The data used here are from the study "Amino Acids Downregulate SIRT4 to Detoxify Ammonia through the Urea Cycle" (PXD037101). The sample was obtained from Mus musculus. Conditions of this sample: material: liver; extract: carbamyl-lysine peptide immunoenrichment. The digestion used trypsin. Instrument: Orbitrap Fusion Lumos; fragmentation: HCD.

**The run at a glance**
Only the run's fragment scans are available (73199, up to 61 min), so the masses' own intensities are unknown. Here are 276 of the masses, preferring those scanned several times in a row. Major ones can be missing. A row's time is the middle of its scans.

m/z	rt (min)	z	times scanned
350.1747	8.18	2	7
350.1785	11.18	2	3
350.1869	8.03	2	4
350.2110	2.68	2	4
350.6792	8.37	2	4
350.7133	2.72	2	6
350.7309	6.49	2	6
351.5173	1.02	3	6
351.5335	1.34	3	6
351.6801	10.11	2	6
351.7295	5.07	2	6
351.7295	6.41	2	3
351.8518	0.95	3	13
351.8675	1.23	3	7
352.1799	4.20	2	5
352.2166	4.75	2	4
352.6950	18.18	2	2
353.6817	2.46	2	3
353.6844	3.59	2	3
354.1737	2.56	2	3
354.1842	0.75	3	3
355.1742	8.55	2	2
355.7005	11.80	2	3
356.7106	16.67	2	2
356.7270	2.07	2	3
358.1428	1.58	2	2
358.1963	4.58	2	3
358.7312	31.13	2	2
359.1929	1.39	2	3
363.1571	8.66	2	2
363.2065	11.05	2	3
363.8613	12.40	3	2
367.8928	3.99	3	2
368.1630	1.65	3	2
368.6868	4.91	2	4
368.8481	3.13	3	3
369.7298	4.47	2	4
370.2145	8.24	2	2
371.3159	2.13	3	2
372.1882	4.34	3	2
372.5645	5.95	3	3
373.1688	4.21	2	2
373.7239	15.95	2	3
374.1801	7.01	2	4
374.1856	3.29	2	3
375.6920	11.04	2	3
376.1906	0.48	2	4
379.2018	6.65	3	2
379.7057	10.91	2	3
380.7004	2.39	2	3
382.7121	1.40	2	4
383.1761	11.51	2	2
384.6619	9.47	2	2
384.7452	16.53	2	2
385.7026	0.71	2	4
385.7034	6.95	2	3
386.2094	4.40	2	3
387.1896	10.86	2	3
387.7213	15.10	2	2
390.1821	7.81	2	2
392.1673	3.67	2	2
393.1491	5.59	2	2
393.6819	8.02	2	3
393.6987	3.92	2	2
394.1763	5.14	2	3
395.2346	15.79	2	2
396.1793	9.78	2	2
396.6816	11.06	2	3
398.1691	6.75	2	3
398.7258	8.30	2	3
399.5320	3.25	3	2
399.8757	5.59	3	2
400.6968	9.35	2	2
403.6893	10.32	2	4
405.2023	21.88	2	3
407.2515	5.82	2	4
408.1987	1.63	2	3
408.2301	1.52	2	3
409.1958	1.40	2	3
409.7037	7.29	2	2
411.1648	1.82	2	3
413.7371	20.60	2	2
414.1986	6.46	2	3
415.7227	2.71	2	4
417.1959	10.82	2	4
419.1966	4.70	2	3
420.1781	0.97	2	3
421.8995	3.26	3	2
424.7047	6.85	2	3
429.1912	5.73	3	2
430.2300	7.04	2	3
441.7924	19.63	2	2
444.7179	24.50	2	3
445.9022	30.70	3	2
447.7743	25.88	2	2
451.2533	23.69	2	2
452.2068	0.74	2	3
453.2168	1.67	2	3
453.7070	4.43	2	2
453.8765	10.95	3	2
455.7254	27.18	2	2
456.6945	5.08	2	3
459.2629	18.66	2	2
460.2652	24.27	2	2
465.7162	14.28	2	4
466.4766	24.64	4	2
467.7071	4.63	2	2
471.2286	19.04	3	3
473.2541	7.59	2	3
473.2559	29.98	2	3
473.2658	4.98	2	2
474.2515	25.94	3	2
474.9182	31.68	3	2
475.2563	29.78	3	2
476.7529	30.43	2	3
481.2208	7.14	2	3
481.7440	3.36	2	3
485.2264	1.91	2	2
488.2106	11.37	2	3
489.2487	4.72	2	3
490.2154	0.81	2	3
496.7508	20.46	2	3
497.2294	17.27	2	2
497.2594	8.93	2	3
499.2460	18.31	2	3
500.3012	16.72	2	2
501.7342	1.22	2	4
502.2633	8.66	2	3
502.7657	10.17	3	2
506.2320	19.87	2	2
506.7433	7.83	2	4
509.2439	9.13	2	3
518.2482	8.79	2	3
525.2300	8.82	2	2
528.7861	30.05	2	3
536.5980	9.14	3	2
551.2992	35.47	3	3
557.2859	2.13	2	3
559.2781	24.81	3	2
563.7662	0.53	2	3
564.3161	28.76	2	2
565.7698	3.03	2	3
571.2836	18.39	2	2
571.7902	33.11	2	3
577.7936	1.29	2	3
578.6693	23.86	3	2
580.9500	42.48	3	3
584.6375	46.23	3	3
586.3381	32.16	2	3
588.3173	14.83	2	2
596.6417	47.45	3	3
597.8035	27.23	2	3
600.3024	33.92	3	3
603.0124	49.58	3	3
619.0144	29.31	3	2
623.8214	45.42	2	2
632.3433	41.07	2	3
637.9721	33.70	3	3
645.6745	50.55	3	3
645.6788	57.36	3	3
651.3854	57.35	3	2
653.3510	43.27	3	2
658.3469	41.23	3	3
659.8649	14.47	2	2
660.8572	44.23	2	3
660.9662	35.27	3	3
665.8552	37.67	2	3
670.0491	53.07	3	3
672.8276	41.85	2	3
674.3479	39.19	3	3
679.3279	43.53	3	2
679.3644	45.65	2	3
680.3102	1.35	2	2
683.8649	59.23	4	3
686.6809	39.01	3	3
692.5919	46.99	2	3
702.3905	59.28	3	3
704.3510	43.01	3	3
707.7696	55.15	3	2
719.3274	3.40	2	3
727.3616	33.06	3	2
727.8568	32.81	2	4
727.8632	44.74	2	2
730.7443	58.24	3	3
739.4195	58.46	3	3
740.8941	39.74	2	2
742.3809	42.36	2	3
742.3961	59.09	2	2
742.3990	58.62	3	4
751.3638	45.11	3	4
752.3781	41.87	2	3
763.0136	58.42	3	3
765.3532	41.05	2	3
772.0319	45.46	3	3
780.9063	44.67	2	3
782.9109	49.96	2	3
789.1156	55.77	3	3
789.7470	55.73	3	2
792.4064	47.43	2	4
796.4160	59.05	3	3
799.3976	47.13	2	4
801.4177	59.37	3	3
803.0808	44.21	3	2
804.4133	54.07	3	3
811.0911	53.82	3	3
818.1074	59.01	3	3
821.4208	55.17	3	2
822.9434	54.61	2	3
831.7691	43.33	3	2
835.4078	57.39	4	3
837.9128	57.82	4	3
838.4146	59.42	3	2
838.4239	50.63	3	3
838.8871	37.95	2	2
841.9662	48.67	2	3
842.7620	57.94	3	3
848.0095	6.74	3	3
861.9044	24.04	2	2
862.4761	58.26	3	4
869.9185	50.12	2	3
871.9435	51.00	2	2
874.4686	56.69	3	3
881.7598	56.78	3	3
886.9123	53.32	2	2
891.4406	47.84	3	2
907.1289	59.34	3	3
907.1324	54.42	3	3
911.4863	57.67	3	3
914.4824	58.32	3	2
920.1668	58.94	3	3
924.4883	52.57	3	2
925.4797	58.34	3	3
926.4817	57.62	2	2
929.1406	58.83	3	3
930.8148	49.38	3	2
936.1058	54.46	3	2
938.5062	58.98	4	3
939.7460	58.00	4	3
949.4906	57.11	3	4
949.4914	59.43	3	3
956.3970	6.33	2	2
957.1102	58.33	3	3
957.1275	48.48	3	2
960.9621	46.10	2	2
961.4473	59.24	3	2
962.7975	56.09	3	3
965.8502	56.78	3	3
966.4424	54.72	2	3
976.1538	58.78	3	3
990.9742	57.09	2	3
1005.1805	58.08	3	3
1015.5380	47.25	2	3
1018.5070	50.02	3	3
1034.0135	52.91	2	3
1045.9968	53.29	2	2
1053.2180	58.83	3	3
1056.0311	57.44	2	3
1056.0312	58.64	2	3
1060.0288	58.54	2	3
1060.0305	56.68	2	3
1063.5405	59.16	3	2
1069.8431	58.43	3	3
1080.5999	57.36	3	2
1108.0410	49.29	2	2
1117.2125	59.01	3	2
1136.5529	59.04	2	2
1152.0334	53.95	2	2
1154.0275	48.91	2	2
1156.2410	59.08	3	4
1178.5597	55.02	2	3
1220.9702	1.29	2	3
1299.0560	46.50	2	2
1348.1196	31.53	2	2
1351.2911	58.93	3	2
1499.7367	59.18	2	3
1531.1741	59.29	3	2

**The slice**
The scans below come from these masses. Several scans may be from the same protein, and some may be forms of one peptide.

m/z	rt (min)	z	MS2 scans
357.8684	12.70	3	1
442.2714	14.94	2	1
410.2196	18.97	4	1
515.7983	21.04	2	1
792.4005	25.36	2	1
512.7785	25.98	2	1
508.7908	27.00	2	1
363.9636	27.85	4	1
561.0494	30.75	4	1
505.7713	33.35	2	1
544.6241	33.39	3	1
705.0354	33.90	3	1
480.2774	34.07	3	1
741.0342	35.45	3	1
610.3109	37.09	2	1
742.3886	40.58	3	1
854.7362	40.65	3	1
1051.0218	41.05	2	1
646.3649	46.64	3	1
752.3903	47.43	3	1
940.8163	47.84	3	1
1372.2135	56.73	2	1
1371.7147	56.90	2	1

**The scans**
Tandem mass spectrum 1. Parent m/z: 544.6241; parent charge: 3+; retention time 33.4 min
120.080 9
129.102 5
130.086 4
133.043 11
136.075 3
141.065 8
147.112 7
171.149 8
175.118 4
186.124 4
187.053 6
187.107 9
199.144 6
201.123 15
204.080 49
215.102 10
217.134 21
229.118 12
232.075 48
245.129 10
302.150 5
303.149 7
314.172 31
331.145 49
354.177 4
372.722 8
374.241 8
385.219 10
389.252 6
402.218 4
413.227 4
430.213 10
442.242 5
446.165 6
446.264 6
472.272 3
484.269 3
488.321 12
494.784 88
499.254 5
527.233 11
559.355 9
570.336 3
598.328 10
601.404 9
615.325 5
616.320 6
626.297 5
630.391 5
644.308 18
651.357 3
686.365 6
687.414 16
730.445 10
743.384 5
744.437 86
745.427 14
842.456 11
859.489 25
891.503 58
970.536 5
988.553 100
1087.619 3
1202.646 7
Peaks accounted for:
120.080  imm(F)
129.102  y1-H2O
130.086  y1-NH3
133.043  a1
147.112  y1
171.149  int. VV-CO
187.107  int. VD-CO
199.144  int. VV
204.080  a2
215.102  int. VD
217.134  int. PF-CO
232.075  b2
245.129  int. PF
302.150  int. PFG
303.149  a3
314.172  int. VVD
331.145  b3
372.722  y8++
374.241  y4
385.219  int. GAK(+57.02)A
402.218  a4
430.213  b4
446.264  y9++
494.784  y10++
527.233  b5-H2O
559.355  y5
615.325  int. PFGGAK(+57.02)
626.297  b6-H2O
630.391  y6
644.308  b6
651.357  y13++
687.414  y7
743.384  b15++
744.437  y8
891.503  y9
988.553  y10
1087.619  y11
1202.646  y12
Putative peptide: C(+57.02)AVVDVPFGGAK(+57.02)AGVK
How sure: probable, 90%
Source protein: Glutamate dehydrogenase 1, mitochondrial (Glud1, P26443)

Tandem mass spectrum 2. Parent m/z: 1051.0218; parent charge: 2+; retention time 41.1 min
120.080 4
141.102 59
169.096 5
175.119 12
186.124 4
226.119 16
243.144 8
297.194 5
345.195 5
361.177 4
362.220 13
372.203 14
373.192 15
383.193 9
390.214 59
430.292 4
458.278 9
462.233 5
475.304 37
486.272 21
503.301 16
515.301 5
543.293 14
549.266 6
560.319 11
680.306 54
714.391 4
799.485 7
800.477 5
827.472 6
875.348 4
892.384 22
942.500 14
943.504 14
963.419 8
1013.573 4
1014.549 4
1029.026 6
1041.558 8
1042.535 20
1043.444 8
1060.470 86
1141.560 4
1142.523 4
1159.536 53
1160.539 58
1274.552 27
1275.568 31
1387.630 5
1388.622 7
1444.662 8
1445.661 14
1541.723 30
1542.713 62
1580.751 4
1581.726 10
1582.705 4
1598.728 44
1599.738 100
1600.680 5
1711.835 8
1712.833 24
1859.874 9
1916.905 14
Peaks accounted for:
120.080  imm(F)
141.102  int. PA-CO
169.096  int. PA
175.119  y1
226.119  b2-NH3
243.144  b2
361.177  y3
362.220  a3
372.203  b3-H2O
373.192  b3-NH3
383.193  int. PGID
390.214  b3
462.233  y4
475.304  a4
486.272  b4-NH3
503.301  b4
543.293  b5-NH3
549.266  y5
560.319  b5
680.306  y6
714.391  b7
799.485  a8
827.472  b8
875.348  y8-NH3
892.384  y8
942.500  b9
943.504  b9 13C
963.419  y9
1013.573  a10
1041.558  b10
1043.444  y10-NH3
1060.470  y10
1142.523  y11-NH3
1159.536  y11
1160.539  y11 13C
1274.552  y12
1387.630  y13
1388.622  y13 13C
1444.662  y14
1541.723  y15
1580.751  y16-H2O
1581.726  y16-NH3
1598.728  y16
1711.835  y17
Putative peptide: K(+57.02)GFIGPGIDVPAPDMSTGER
How sure: favoured, 65%
Close rivals: (+57.02)-KGFIGPGIDVPAPDMSTGER (outside chance, 25%)
Too few site-determining ions to place the modification firmly.
Source protein: Glutamate dehydrogenase 1, mitochondrial (Glud1, P26443)

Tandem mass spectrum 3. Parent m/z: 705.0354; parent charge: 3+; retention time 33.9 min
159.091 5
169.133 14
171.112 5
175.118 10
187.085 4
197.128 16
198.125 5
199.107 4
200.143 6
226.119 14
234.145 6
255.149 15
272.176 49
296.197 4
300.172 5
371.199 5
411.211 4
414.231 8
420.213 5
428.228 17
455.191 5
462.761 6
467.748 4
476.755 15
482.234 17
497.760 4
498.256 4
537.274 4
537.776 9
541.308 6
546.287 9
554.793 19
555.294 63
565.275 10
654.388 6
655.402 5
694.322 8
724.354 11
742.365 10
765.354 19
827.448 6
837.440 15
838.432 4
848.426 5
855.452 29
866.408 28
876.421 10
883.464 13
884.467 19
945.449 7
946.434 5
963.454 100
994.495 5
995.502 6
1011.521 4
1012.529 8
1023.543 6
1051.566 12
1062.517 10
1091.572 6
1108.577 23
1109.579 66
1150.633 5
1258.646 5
Peaks accounted for:
169.133  int. PV-CO
171.112  int. PT-CO
175.118  y1
187.085  b2-H2O
197.128  int. PV
199.107  int. PT
296.197  int. PVV
428.228  b8++
467.748  b9-H2O++
476.755  b9++
482.234  y8++
565.275  y4
694.322  y5
724.354  b7-H2O
742.365  b7
765.354  y6
827.448  a8
837.440  b8-H2O
838.432  b8-NH3
855.452  b8
866.408  y7
945.449  y8-H2O
946.434  y8-NH3
963.454  y8
1051.566  b10
1062.517  y9
1150.633  b11
1258.646  y11
Putative peptide: FGK(+57.02)HGGTIPVVPTAEFQDR
How sure: uncertain, 60%
Close rivals: FGKH(+57.02)GGTIPVVPTAEFQDR (outside chance, 10%)
Too few site-determining ions to place the modification firmly.
Source protein: Glutamate dehydrogenase 1, mitochondrial (Glud1, P26443), if the peptide is right

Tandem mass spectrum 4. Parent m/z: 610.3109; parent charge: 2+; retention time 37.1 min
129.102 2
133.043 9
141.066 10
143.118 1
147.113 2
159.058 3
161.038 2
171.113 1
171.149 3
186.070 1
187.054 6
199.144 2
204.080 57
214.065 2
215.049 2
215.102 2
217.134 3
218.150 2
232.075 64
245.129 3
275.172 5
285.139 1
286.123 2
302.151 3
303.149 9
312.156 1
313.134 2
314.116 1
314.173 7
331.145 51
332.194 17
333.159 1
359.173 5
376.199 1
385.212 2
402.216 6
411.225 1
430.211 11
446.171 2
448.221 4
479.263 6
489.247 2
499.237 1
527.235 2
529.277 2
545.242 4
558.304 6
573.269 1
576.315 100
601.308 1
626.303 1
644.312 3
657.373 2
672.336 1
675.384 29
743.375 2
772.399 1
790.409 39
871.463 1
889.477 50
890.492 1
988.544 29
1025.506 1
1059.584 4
Against scan 1, the neutral mass is about 412.24 Da lighter. Shared peaks include that scan's b2, b3, b4, b6 and y1. Moved by the same mass: that scan's y6 to 218.150 (y2 here), y7 to 275.172 (y3 here), y8 to 332.194 (y4 here), y9 to 479.263 (y5 here), y10 to 576.315 (y6 here).
Peaks accounted for:
129.102  y1-H2O
133.043  a1
143.118  int. AV-CO
147.113  y1
171.113  int. AV
171.149  int. VV-CO
199.144  int. VV
204.080  a2
214.065  b2-H2O
215.102  int. VD
217.134  int. PF-CO
218.150  y2
232.075  b2
245.129  int. PF
275.172  y3
302.151  int. PFG
303.149  a3
312.156  int. DVP
313.134  b3-H2O
314.173  int. VVD
331.145  b3
332.194  y4
333.159  int. FGGA
359.173  int. PFGG
385.212  int. AVVD
402.216  a4
411.225  int. VDVP
430.211  b4
479.263  y5
527.235  b5-H2O
545.242  b5
576.315  y6
601.308  p-H2O++
626.303  b6-H2O
644.312  b6
675.384  y7
772.399  y8-H2O
790.409  y8
871.463  y9-H2O
889.477  y9
988.544  y10
1059.584  y11
Putative peptide: C(+57.02)AVVDVPFGGAK
How sure: secure, 99%
Source protein: Glutamate dehydrogenase 1, mitochondrial (Glud1, P26443)

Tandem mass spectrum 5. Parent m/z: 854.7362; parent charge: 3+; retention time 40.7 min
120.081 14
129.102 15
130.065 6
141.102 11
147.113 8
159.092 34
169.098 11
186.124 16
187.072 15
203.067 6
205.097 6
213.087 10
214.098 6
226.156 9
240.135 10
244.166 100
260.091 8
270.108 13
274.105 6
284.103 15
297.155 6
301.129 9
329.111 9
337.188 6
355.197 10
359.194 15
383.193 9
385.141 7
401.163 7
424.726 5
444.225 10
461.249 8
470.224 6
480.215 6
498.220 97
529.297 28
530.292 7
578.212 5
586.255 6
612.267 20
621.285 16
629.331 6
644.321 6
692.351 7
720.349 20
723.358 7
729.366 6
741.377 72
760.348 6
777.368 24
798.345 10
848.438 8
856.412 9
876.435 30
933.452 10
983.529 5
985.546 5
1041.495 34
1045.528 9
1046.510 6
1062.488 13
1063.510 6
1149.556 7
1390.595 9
Peaks accounted for:
120.081  imm(F)
129.102  y1-H2O
147.113  y1
159.092  imm(W)
187.072  int. GE
203.067  int. SD
205.097  b2
213.087  int. PD
226.156  y2-H2O
244.166  y2
270.108  int. PDG
274.105  int. GES
301.129  int. WN
359.194  y3
383.193  int. PDGI
401.163  int. DGID
444.225  b4-NH3
461.249  b4
498.220  int. PDGID
529.297  y5
621.285  b5
644.321  y6
692.351  a6
720.349  b6
723.358  y7-H2O
741.377  y7
760.348  b7-NH3
777.368  b7
848.438  a8
876.435  b8
933.452  b9
1041.495  y9
1062.488  b10
1390.595  b14-H2O
Putative peptide: FGAK(+57.02)C(+57.02)VGVGESDGSIWNPDGIDPK
How sure: favoured, 70%
Source protein: Glutamate dehydrogenase 1, mitochondrial (Glud1, P26443), if the peptide is right

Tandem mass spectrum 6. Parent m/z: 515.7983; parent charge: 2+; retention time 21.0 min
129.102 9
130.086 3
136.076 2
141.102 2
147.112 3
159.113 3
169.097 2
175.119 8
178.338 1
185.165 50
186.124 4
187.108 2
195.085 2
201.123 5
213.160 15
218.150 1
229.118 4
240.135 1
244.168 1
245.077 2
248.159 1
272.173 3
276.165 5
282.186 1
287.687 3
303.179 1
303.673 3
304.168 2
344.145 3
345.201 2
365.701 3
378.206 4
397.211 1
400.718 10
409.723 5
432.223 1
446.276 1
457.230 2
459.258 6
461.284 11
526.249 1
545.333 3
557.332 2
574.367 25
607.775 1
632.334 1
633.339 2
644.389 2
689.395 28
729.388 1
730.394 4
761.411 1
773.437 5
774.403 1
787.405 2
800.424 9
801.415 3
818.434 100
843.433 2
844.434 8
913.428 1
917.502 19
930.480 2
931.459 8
Peaks accounted for:
175.119  y1
185.165  a2
201.123  int. VE-CO
213.160  b2
229.118  int. VE
245.077  int. ED
276.165  y2
287.687  y4++
344.145  int. VED
345.201  y5++
400.718  y6-H2O++
409.723  y6++
457.230  b4
459.258  y7++
461.284  y3
574.367  y4
689.395  y5
800.424  y6-H2O
801.415  y6-NH3
818.434  y6
917.502  y7
Putative peptide: LVEDLK(+57.02)TR
How sure: probable, 90%
Source protein: Glutamate dehydrogenase 1, mitochondrial (Glud1, P26443) (or a close relative)

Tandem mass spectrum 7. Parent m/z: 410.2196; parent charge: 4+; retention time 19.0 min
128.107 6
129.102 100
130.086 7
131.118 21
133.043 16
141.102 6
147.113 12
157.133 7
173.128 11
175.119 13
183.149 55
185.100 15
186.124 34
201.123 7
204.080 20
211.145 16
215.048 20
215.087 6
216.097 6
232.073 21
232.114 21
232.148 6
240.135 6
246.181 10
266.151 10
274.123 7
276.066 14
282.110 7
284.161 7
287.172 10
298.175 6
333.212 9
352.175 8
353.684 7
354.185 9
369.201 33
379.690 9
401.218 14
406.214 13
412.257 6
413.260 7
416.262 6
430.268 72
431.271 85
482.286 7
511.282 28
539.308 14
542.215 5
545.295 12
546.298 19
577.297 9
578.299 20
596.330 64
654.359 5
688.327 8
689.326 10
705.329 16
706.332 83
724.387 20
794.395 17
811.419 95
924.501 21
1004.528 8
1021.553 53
Peaks accounted for:
133.043  imm(C(cam))
175.119  y1
185.100  y3++
204.080  a2
232.073  b2
287.172  int. TGK
298.175  int. PIS
352.175  y3-NH3
354.185  y7-NH3++
369.201  y3
406.214  y8++
482.286  y4
511.282  y10++
539.308  y5
596.330  y6
654.359  y13++
724.387  y7
794.395  y8-NH3
811.419  y8
924.501  y9
1004.528  y10-NH3
1021.553  y10
Putative peptide: AC(+57.02)VTGKPISQGGIHGR
How sure: secure, 99%
Source protein: Glutamate dehydrogenase 1, mitochondrial (Glud1, P26443)

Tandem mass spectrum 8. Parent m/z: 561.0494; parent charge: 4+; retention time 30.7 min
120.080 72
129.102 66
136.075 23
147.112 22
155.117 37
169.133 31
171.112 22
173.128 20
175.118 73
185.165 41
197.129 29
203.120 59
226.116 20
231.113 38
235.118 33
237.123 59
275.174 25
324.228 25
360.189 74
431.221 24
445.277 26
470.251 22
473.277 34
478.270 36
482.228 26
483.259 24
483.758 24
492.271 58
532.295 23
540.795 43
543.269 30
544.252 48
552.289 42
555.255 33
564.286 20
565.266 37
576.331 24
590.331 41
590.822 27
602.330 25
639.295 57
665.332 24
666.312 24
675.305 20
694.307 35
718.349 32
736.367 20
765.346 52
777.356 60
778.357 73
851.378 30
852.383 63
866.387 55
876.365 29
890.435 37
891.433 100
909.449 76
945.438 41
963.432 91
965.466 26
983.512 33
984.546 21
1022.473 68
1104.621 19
Peaks accounted for:
120.080  imm(F)
175.118  y1
482.228  y8++
483.259  b9-H2O++
483.758  b9-NH3++
492.271  b9++
532.295  b10-NH3++
540.795  b10++
565.266  y4
590.331  b11++
694.307  y5
765.346  y6
866.387  y7
945.438  y8-H2O
963.432  y8
983.512  y18++
Putative peptide: KFGK(+57.02)HGGTIPVVPTAEFQDR
How sure: uncertain, 55%
Close rivals: KFGKH(+57.02)GGTIPVVPTAEFQDR (outside chance, 10%)
Too few site-determining ions to place the modification firmly.
Source protein: Glutamate dehydrogenase 1, mitochondrial (Glud1, P26443), if the peptide is right

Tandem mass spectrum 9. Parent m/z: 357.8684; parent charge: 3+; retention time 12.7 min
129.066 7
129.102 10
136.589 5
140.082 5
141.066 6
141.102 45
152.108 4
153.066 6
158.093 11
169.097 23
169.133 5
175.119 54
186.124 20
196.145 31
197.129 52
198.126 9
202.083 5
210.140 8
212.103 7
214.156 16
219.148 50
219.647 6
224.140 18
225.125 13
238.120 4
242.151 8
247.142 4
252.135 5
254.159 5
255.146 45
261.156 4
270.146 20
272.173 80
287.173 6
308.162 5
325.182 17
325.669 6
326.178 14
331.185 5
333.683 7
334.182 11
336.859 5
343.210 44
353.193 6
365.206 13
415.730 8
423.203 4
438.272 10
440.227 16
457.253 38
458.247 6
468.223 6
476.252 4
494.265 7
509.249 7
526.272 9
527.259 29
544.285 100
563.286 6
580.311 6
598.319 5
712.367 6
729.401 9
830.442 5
Peaks accounted for:
136.589  y2++
141.102  int. AP-CO
158.093  y1-NH3
169.097  int. AP
175.119  y1
202.083  int. SN
214.156  a2
224.140  b2-H2O
225.125  b2-NH3
242.151  b2
255.146  y2-NH3
272.173  y2
287.173  int. TK(+57.02)
343.210  y3
365.206  y6++
415.730  y7++
440.227  y4-NH3
457.253  y4
526.272  y5-H2O
527.259  y5-NH3
544.285  y5
598.319  b5-NH3
712.367  b6-NH3
830.442  y7
Putative peptide: QLTK(+57.02)SNAPR
How sure: probable, 90%
Source protein: Glutamate dehydrogenase 1, mitochondrial (Glud1, P26443)

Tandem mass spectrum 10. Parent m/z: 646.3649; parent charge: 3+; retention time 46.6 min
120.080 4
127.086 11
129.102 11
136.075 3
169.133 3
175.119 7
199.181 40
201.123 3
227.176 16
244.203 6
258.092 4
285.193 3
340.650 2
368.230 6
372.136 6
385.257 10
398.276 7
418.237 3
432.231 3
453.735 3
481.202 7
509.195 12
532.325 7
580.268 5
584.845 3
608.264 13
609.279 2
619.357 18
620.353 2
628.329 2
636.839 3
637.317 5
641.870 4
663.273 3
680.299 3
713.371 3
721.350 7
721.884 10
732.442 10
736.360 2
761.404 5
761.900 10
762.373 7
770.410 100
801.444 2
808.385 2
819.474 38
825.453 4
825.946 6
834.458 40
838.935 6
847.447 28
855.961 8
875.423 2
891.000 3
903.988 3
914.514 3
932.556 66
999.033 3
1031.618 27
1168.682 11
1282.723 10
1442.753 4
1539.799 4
Peaks accounted for:
120.080  imm(F)
175.119  y1
199.181  a2
201.123  int. LS
227.176  b2
258.092  int. PC(+57.02)
285.193  int. IK(+43.01)
368.230  y3-NH3
372.136  int. PC(+57.02)N
385.257  y3
398.276  b3
453.735  b7++
509.195  int. PC(+57.02)NH
532.325  y4
584.845  y10++
608.264  int. PC(+57.02)NHV
619.357  y5
641.870  y11++
713.371  y12-NH3++
721.350  int. PC(+57.02)NHVL
721.884  y12++
732.442  y6
761.404  y13-H2O++
761.900  y13-NH3++
770.410  y13++
819.474  y7
825.453  b14++
847.447  y14-NH3++
855.961  y14++
903.988  y15-NH3++
932.556  y8
1031.618  y9
1168.682  y10
1282.723  y11
1442.753  y12
1539.799  y13
Putative peptide: IIK(+43.01)PC(+57.02)NHVLSLSFPIR
How sure: probable, 90%
Source protein: Glutamate dehydrogenase 1, mitochondrial (Glud1, P26443)

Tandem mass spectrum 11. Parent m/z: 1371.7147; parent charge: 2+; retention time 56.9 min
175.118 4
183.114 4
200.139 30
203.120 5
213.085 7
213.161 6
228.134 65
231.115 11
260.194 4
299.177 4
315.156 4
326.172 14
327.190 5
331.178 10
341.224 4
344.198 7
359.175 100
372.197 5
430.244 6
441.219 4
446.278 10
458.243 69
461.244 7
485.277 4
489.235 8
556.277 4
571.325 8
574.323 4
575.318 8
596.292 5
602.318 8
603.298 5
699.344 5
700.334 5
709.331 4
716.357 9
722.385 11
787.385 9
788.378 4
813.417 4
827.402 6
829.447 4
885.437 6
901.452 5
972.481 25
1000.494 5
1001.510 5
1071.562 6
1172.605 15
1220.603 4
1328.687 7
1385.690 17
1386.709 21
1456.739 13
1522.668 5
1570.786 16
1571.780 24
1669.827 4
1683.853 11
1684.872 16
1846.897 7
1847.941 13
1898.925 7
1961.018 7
Peaks accounted for:
200.139  a2
203.120  int. MV-CO
213.085  int. PD
213.161  int. VI
228.134  b2
231.115  int. MV
260.194  y2
326.172  int. IPD
331.178  a3
344.198  int. IMV
359.175  b3
430.244  a4
441.219  b4-NH3
446.278  y3
458.243  b4
489.235  int. PDLY
571.325  b5
575.318  y4
602.318  int. PDLYL
716.357  int. PDLYLN
722.385  y5
885.437  y6
972.481  y7
1071.562  y8
1172.605  y9
1328.687  y11
1385.690  y12
1456.739  y13
1570.786  y14
1571.780  y14 13C
1683.853  y15
Putative peptide: NIMVIPDLYLNAGGVTVSYFEWLK
How sure: secure, 99%
Source protein: Glutamate dehydrogenase 1, mitochondrial (Glud1, P26443)

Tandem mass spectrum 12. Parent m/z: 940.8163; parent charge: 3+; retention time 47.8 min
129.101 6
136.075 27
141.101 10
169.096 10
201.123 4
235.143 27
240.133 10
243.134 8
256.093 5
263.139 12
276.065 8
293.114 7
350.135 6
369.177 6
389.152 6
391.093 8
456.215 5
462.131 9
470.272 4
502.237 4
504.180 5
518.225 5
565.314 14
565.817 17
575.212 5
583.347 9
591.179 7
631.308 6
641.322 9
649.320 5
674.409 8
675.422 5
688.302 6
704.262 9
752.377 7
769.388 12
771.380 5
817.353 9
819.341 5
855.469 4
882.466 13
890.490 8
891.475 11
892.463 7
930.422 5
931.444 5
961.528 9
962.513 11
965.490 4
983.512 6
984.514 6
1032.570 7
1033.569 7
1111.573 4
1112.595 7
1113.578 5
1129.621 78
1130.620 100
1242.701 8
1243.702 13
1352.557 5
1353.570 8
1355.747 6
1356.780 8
Peaks accounted for:
129.101  y1-H2O
136.075  imm(Y)
235.143  a2
240.133  int. PAA
263.139  b2
350.135  int. YEG
391.093  int. DC(+57.02)D
518.225  b5-H2O
565.314  y10++
565.817  y10++ 13C
631.308  b6-H2O
641.322  int. PAASEK(+57.02)
649.320  b6
674.409  y5
890.490  y7
961.528  y8
965.490  y17++
1032.570  y9
1033.569  y9 13C
1112.595  y10-NH3
1129.621  y10
1130.620  y10 13C
1242.701  y11
1352.557  b12
1353.570  b12 13C
Putative peptide: VYEGSILEADC(+57.02)DILIPAASEK(+57.02)QLTK
How sure: outside chance, 35%
Source protein: Glutamate dehydrogenase 1, mitochondrial (Glud1, P26443), if the peptide is right

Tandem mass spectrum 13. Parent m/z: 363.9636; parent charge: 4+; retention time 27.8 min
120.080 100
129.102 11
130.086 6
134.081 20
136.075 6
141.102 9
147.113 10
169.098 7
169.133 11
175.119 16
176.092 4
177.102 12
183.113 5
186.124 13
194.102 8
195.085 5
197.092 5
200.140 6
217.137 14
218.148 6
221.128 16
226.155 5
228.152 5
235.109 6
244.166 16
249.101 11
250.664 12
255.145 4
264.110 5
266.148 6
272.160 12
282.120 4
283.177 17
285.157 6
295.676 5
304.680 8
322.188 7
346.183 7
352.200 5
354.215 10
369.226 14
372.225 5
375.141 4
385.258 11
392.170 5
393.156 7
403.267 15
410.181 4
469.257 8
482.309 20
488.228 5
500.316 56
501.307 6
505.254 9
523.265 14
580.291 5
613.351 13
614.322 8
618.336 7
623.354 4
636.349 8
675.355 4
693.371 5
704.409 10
Peaks accounted for:
120.080  imm(F)
129.102  y1-H2O
130.086  y1-NH3
147.113  y1
200.140  y2-H2O
218.148  y2
250.664  y4++
264.110  int. HGS-H2O
282.120  int. HGS
354.215  int. PK(+57.02)A
385.258  y3-H2O
403.267  y3
410.181  int. QHGS
482.309  y4-H2O
500.316  y4
505.254  b5-H2O
523.265  b5
618.336  b11++
636.349  b6
704.409  y6
Putative peptide: LQHGSILGFPK(+57.02)AK
How sure: probable, 90%
Source protein: Glutamate dehydrogenase 1, mitochondrial (Glud1, P26443)

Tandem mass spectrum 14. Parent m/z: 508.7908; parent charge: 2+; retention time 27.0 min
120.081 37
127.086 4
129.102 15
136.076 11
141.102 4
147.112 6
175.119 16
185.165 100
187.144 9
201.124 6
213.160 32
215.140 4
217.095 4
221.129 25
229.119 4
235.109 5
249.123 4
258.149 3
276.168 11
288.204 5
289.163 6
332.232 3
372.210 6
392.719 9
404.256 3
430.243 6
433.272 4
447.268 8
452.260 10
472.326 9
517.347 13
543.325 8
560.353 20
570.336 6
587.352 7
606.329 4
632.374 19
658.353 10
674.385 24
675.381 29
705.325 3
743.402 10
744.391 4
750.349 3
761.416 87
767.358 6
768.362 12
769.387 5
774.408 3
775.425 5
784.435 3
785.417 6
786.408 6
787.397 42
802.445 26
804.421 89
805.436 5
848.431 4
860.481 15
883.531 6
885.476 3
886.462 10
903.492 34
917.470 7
Relative to scan 6, the neutral mass is about 14.02 Da lighter. Shared peaks include scan 6's b2, y1 and y2. Moved by the same mass: that scan's y3 to 447.268, y4 to 560.353, y5 to 675.381, y6 to 804.421, y7 to 903.492.
Peaks accounted for:
175.119  y1
185.165  a2
201.124  int. VE-CO
213.160  b2
229.119  int. VE
276.168  y2
430.243  y3-NH3
447.268  y3
543.325  y4-NH3
560.353  y4
658.353  y5-NH3
675.381  y5
786.408  y6-H2O
787.397  y6-NH3
804.421  y6
885.476  y7-H2O
886.462  y7-NH3
903.492  y7
Putative peptide: LVEDLK(+43.01)TR
How sure: probable, 90%
Source protein: Glutamate dehydrogenase 1, mitochondrial (Glud1, P26443) (or a close relative)

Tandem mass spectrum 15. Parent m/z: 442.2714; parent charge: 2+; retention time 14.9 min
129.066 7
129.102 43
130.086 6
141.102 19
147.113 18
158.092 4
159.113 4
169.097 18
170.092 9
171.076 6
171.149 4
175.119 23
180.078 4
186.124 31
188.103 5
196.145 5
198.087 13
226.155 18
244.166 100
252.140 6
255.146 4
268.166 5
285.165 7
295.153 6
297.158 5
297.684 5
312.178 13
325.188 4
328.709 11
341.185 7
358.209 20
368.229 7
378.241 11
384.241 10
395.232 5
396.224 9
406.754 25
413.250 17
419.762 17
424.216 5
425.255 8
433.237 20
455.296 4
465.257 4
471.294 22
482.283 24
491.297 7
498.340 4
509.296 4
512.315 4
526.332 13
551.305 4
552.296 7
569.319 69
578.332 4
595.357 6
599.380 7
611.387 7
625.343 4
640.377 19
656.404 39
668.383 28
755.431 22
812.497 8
Peaks accounted for:
129.066  b2
129.102  y1-H2O
130.086  y1-NH3
147.113  y1
226.155  y2-H2O
244.166  y2
312.178  b6-NH3++
325.188  int. INP
328.709  y5++
341.185  y3-NH3
358.209  y3
378.241  y6++
396.224  b4-NH3
406.754  y7++
413.250  b4
455.296  int. GVK(+57.02)I
471.294  y4
498.340  a5
512.315  int. VK(+57.02)IN
526.332  b5
640.377  b6
656.404  y5
812.497  y7
Putative peptide: AGVK(+57.02)INPK
How sure: probable, 90%
Source protein: Glutamate dehydrogenase 1, mitochondrial (Glud1, P26443)

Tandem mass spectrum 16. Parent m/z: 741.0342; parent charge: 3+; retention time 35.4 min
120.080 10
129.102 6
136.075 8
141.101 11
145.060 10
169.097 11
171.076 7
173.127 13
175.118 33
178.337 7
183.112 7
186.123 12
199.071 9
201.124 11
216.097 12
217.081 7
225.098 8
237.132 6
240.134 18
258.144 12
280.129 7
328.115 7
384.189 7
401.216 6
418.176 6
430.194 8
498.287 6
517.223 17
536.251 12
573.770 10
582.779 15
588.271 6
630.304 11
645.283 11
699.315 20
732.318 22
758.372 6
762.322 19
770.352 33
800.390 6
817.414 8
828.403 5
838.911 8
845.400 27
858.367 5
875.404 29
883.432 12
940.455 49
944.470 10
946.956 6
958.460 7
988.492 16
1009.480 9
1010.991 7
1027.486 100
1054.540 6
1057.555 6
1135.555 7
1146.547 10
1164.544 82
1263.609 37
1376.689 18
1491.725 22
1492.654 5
Peaks accounted for:
136.075  imm(Y)
145.060  int. SG
173.127  a2
175.118  y1
183.112  b2-H2O
199.071  int. SE-H2O
201.124  b2
216.097  int. SGA
217.081  int. SE
225.098  int. HS
240.134  b3-H2O
258.144  b3
418.176  y3-NH3
430.194  int. EK(+57.02)D
517.223  int. SEK(+57.02)D
536.251  y4
573.770  y10-H2O++
582.779  y10++
699.315  y5
770.352  y6
838.911  y14++
845.400  b8
883.432  y7
940.455  y8
946.956  y16++
1009.480  y9-H2O
1010.991  y18++
1027.486  y9
1057.555  b10
1146.547  y10-H2O
1164.544  y10
1263.609  y11
1376.689  y12
1491.725  y13
Putative peptide: ISGASEK(+57.02)DIVHSGLAYTMER
How sure: probable, 90%
Source protein: Glutamate dehydrogenase 1, mitochondrial (Glud1, P26443)

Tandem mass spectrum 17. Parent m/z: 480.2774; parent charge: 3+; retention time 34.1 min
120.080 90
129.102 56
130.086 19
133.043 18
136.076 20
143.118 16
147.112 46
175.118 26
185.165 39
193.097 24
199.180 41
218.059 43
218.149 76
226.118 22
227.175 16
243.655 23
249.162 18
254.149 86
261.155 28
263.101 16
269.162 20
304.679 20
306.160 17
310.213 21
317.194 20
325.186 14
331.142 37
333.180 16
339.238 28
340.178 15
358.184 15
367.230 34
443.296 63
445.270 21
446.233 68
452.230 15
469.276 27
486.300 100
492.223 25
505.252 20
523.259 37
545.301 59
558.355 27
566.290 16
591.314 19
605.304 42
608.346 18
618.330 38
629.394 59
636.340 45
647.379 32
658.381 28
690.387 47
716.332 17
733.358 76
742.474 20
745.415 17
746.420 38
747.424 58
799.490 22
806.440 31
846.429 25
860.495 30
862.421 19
Compared with scan 13, the neutral mass is about 14.01 Da lighter. Recurring here: scan 13's b5, b6, y1 and y2. Shifted by that mass, divided by the ion's charge: that scan's y4 to 486.300, y4++ to 243.655, y6 to 690.387.
Peaks accounted for:
120.080  imm(F)
129.102  y1-H2O
130.086  y1-NH3
147.112  y1
218.149  y2
243.655  y4++
317.194  y5++
469.276  y4-NH3
486.300  y4
505.252  b5-H2O
523.259  b5
608.346  a6
618.330  b6-H2O
636.340  b6
690.387  y6
806.440  b8
Putative peptide: LQHGSILGFPK(+43.01)AK
How sure: probable, 90%
Source protein: Glutamate dehydrogenase 1, mitochondrial (Glud1, P26443)

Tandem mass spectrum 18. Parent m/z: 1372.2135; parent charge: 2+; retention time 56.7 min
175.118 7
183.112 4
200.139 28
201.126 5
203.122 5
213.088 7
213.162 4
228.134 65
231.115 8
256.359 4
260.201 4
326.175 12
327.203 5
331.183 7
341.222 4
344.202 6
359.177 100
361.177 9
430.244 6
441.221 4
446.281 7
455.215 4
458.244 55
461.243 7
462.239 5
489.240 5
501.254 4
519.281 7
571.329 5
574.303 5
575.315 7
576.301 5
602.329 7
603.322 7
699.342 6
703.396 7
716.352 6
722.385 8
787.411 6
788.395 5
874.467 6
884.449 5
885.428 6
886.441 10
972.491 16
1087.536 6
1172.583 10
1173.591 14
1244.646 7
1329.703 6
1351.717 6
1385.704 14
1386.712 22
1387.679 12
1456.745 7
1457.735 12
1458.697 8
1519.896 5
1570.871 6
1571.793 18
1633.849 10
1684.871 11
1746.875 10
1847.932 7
Relative to scan 11, the neutral mass is about 1.00 Da heavier. The peaks in common include scan 11's y2, y3, y4, y5, y7, y9, y12 and y13. Shifted by that mass: that scan's y15 to 1684.871.
Peaks accounted for:
183.112  int. VT-H2O
200.139  a2
201.126  int. VT
203.122  int. MV-CO
213.088  int. PD
213.162  int. VI
228.134  b2
231.115  int. MV
260.201  y2
331.183  a3
344.202  int. IMV
359.177  b3
441.221  b4-NH3
446.281  y3
458.244  b4
571.329  b5
575.315  y4
722.385  y5
972.491  y7
1172.583  y9
1173.591  y9 13C
1385.704  y12
1386.712  y12 13C
1456.745  y13
1457.735  y13 13C
1571.793  b15
1684.871  y15
1847.932  y16
Putative peptide: NIMVIPDLYLN(+0.98)AGGVTVSYFEWLK
How sure: uncertain, 60%
Source protein: Glutamate dehydrogenase 1, mitochondrial (Glud1, P26443), if the peptide is right

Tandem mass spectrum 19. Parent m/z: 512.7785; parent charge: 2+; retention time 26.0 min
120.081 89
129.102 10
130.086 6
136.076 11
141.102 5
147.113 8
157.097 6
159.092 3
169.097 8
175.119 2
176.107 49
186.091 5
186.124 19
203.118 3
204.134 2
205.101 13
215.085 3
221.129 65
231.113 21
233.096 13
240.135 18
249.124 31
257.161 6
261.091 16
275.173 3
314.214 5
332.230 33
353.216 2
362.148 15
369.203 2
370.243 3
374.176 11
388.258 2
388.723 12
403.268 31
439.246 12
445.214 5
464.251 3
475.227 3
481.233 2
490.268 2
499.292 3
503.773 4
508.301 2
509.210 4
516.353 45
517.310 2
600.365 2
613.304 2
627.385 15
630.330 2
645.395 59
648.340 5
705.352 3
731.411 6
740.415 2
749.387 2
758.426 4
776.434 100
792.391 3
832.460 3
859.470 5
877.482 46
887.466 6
Peaks accounted for:
120.081  imm(F)
129.102  y1-H2O
130.086  y1-NH3
147.113  y1
205.101  int. TM-CO
215.085  int. TM-H2O
221.129  a2
231.113  b2-H2O
233.096  int. TM
249.124  b2
257.161  int. AK(+57.02)
261.091  int. ME
332.230  y2
370.243  int. LAK(+57.02)
374.176  int. MEL
388.723  y6++
403.268  y3
439.246  y7++
445.214  int. MELA
475.227  int. TMEL
499.292  int. ELAK(+57.02)
503.773  p-H2O++
509.210  b4
516.353  y4
627.385  y5-H2O
645.395  y5
758.426  y6-H2O
776.434  y6
859.470  y7-H2O
877.482  y7
Putative peptide: FTMELAK(+57.02)K
How sure: favoured, 75%
Source protein: Glutamate dehydrogenase 1, mitochondrial (Glud1, P26443), if the peptide is right

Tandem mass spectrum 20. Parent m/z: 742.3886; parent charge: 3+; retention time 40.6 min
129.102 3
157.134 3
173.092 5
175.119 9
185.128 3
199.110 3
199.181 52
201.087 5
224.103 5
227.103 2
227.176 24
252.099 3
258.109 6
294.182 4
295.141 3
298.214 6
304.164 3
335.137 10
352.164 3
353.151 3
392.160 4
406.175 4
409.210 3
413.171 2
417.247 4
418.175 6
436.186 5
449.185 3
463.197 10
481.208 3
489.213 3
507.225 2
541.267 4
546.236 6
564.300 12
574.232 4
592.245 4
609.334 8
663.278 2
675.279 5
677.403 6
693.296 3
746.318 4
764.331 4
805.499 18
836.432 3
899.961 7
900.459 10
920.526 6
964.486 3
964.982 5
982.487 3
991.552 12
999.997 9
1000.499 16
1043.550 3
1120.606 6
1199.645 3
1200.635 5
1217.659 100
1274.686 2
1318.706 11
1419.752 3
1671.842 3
Peaks accounted for:
157.134  int. IA-CO
173.092  int. AE-CO
175.119  y1
185.128  int. IA
199.110  int. PT
199.181  a2
201.087  int. AE
227.103  int. PE
227.176  b2
252.099  int. N(-17.03)GP
258.109  int. AEG
298.214  b3
304.164  y2
413.171  int. PEAD
417.247  y3
541.267  int. PEADK
609.334  y10++
677.403  y5
805.499  y6
899.961  y17++
900.459  y17++ 13C
920.526  y7
964.486  y18++
964.982  y18++ 13C
991.552  y8
999.997  y19++
1000.499  y19++ 13C
1120.606  y9
1199.645  y10-H2O
1200.635  y10-NH3
1217.659  y10
1318.706  y11
1419.752  y12
Putative peptide: IIAEGAN(-17.03)GPTTPEADKIFLER
How sure: favoured, 70%
Source protein: Glutamate dehydrogenase 1, mitochondrial (Glud1, P26443), if the peptide is right

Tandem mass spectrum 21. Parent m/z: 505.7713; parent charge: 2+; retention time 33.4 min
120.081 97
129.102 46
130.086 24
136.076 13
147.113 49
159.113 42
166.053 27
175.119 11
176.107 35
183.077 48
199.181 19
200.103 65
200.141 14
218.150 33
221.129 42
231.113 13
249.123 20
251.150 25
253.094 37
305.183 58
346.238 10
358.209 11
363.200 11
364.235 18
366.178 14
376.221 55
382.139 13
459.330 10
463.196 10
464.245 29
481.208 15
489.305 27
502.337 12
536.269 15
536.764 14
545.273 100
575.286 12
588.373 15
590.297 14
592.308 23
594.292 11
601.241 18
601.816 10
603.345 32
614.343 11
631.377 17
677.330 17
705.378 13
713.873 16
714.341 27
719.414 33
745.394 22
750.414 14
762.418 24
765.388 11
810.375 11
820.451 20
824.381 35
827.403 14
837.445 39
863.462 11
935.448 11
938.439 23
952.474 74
Peaks accounted for:
120.081  imm(F)
129.102  y1-H2O
130.086  y1-NH3
147.113  y1
221.129  a2
231.113  b2-H2O
249.123  b2
502.337  y4
631.377  y5
745.394  y6-NH3
762.418  y6
863.462  y7
Putative peptide: FTMELAK(+43.01)K
How sure: uncertain, 60%
Source protein: Glutamate dehydrogenase 1, mitochondrial (Glud1, P26443), if the peptide is right

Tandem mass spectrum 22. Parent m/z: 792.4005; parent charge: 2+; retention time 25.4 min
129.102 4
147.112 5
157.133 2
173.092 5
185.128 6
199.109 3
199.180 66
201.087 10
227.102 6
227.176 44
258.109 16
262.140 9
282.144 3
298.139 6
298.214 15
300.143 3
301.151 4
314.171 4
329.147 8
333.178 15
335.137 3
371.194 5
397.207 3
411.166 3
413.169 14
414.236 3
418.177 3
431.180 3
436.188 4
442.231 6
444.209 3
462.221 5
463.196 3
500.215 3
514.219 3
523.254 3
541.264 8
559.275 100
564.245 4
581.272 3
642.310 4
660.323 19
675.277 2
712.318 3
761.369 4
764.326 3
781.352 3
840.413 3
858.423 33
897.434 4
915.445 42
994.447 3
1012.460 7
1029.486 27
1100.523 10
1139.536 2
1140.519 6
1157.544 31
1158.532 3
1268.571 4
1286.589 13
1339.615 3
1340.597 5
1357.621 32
Peaks accounted for:
129.102  y1-H2O
147.112  y1
157.133  int. IA-CO
173.092  int. AE-CO
185.128  int. IA
199.109  int. PT
199.180  a2
201.087  int. AE
227.102  int. PE
227.176  b2
258.109  int. AEG
262.140  y2
298.139  int. PEA
298.214  b3
314.171  int. IAE
329.147  int. AEGA
333.178  y3
371.194  int. IAEG
397.207  int. PTTP
413.169  int. PEAD
444.209  y4-H2O
462.221  y4
541.264  y5-H2O
559.275  y5
642.310  y6-H2O
660.323  y6
761.369  y7
840.413  y8-H2O
858.423  y8
897.434  y9-H2O
915.445  y9
1012.460  y10-NH3
1029.486  y10
1100.523  y11
1139.536  y12-H2O
1140.519  y12-NH3
1157.544  y12
1268.571  y13-H2O
1286.589  y13
1339.615  y14-H2O
1340.597  y14-NH3
1357.621  y14
Putative peptide: IIAEGANGPTTPEADK
How sure: secure, 99%
Source protein: Glutamate dehydrogenase 1, mitochondrial (Glud1, P26443)

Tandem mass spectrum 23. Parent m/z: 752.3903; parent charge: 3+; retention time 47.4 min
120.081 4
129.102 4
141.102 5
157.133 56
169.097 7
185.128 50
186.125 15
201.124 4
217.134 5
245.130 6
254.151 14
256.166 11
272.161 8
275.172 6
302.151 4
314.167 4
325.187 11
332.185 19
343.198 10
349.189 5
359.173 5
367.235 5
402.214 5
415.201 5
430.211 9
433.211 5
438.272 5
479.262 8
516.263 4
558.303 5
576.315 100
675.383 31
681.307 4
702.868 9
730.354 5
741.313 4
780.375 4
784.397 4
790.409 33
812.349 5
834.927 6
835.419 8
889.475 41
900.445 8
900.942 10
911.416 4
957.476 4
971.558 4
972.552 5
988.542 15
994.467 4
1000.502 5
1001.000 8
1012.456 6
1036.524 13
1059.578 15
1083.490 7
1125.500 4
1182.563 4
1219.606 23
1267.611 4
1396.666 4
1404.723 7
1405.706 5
Against scan 4, this peptide measures about 1035.54 Da heavier. Shared peaks include scan 4's y3, y5, y6, y7, y8, y9, y10 and y11. Moved by the same mass: scan 4's b2 to 1267.611 (b11 here).
Peaks accounted for:
120.081  imm(F)
129.102  y1-H2O
157.133  a2
185.128  b2
201.124  y2-NH3
245.130  int. LM
254.151  int. LAS-H2O
256.166  b3
272.161  int. LAS
275.172  y3
302.151  int. PFG
325.187  b4-H2O
343.198  b4
349.189  int. YK(+57.02)
359.173  int. PFGG
430.211  int. C(+57.02)AVV
433.211  int. SLMT
438.272  b5-H2O
479.262  y5
516.263  int. K(+57.02)C(+57.02)AV
576.315  y6
675.383  y7
702.868  y13++
784.397  y14++
790.409  y8
834.927  y15++
889.475  y9
900.445  y16++
900.942  y16++ 13C
988.542  y10
1000.502  y18++
1001.000  y18++ 13C
1059.578  y11
1219.606  y12
1267.611  b11
1404.723  y13
Putative peptide: ALASLMTYK(+57.02)C(+57.02)AVVDVPFGGAK
How sure: probable, 90%
Source protein: Glutamate dehydrogenase 1, mitochondrial (Glud1, P26443)

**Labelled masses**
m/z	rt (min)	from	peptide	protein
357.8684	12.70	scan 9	QLTK(+57.02)SNAPR	Glud1
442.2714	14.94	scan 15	AGVK(+57.02)INPK	Glud1
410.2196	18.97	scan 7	AC(+57.02)VTGKPISQGGIHGR	Glud1
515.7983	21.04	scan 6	LVEDLK(+57.02)TR	Glud1 (or a close relative)
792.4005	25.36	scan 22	IIAEGANGPTTPEADK	Glud1
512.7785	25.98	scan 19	FTMELAK(+57.02)K (uncertain)	Glud1, if the peptide is right
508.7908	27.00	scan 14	LVEDLK(+43.01)TR	Glud1 (or a close relative)
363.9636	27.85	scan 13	LQHGSILGFPK(+57.02)AK	Glud1
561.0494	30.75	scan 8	KFGK(+57.02)HGGTIPVVPTAEFQDR (uncertain)	Glud1, if the peptide is right
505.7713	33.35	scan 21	FTMELAK(+43.01)K (uncertain)	Glud1, if the peptide is right
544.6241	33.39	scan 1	C(+57.02)AVVDVPFGGAK(+57.02)AGVK	Glud1
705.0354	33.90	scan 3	FGK(+57.02)HGGTIPVVPTAEFQDR (uncertain)	Glud1, if the peptide is right
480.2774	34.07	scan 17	LQHGSILGFPK(+43.01)AK	Glud1
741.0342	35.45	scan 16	ISGASEK(+57.02)DIVHSGLAYTMER	Glud1
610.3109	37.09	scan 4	C(+57.02)AVVDVPFGGAK	Glud1
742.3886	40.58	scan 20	IIAEGAN(-17.03)GPTTPEADKIFLER (uncertain)	Glud1, if the peptide is right
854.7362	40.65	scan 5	FGAK(+57.02)C(+57.02)VGVGESDGSIWNPDGIDPK (uncertain)	Glud1, if the peptide is right
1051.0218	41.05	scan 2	K(+57.02)GFIGPGIDVPAPDMSTGER (site uncertain)	Glud1
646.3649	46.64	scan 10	IIK(+43.01)PC(+57.02)NHVLSLSFPIR	Glud1
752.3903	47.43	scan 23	ALASLMTYK(+57.02)C(+57.02)AVVDVPFGGAK	Glud1
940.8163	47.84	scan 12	VYEGSILEADC(+57.02)DILIPAASEK(+57.02)QLTK (only a guess)	Glud1, if the peptide is right
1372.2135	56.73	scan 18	NIMVIPDLYLN(+0.98)AGGVTVSYFEWLK (uncertain)	Glud1, if the peptide is right
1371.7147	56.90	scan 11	NIMVIPDLYLNAGGVTVSYFEWLK	Glud1

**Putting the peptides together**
- Scans 1, 2, 4, 6, 7, 9, 10, 11, 13, 14, 15, 16, 17, 22 and 23: 13 peptides of Glutamate dehydrogenase 1, mitochondrial (Glud1, P26443). These scans cover residues 85-92, 108-123, 163-191, 212-231, 253-268, 353-365, 387-395, 400-415, 421-444 and 497-516 of its 558 residues. 1 of the peptides could also come from a close relative. Scans 3, 5, 8, 12, 18, 19, 20 and 21 may belong here too.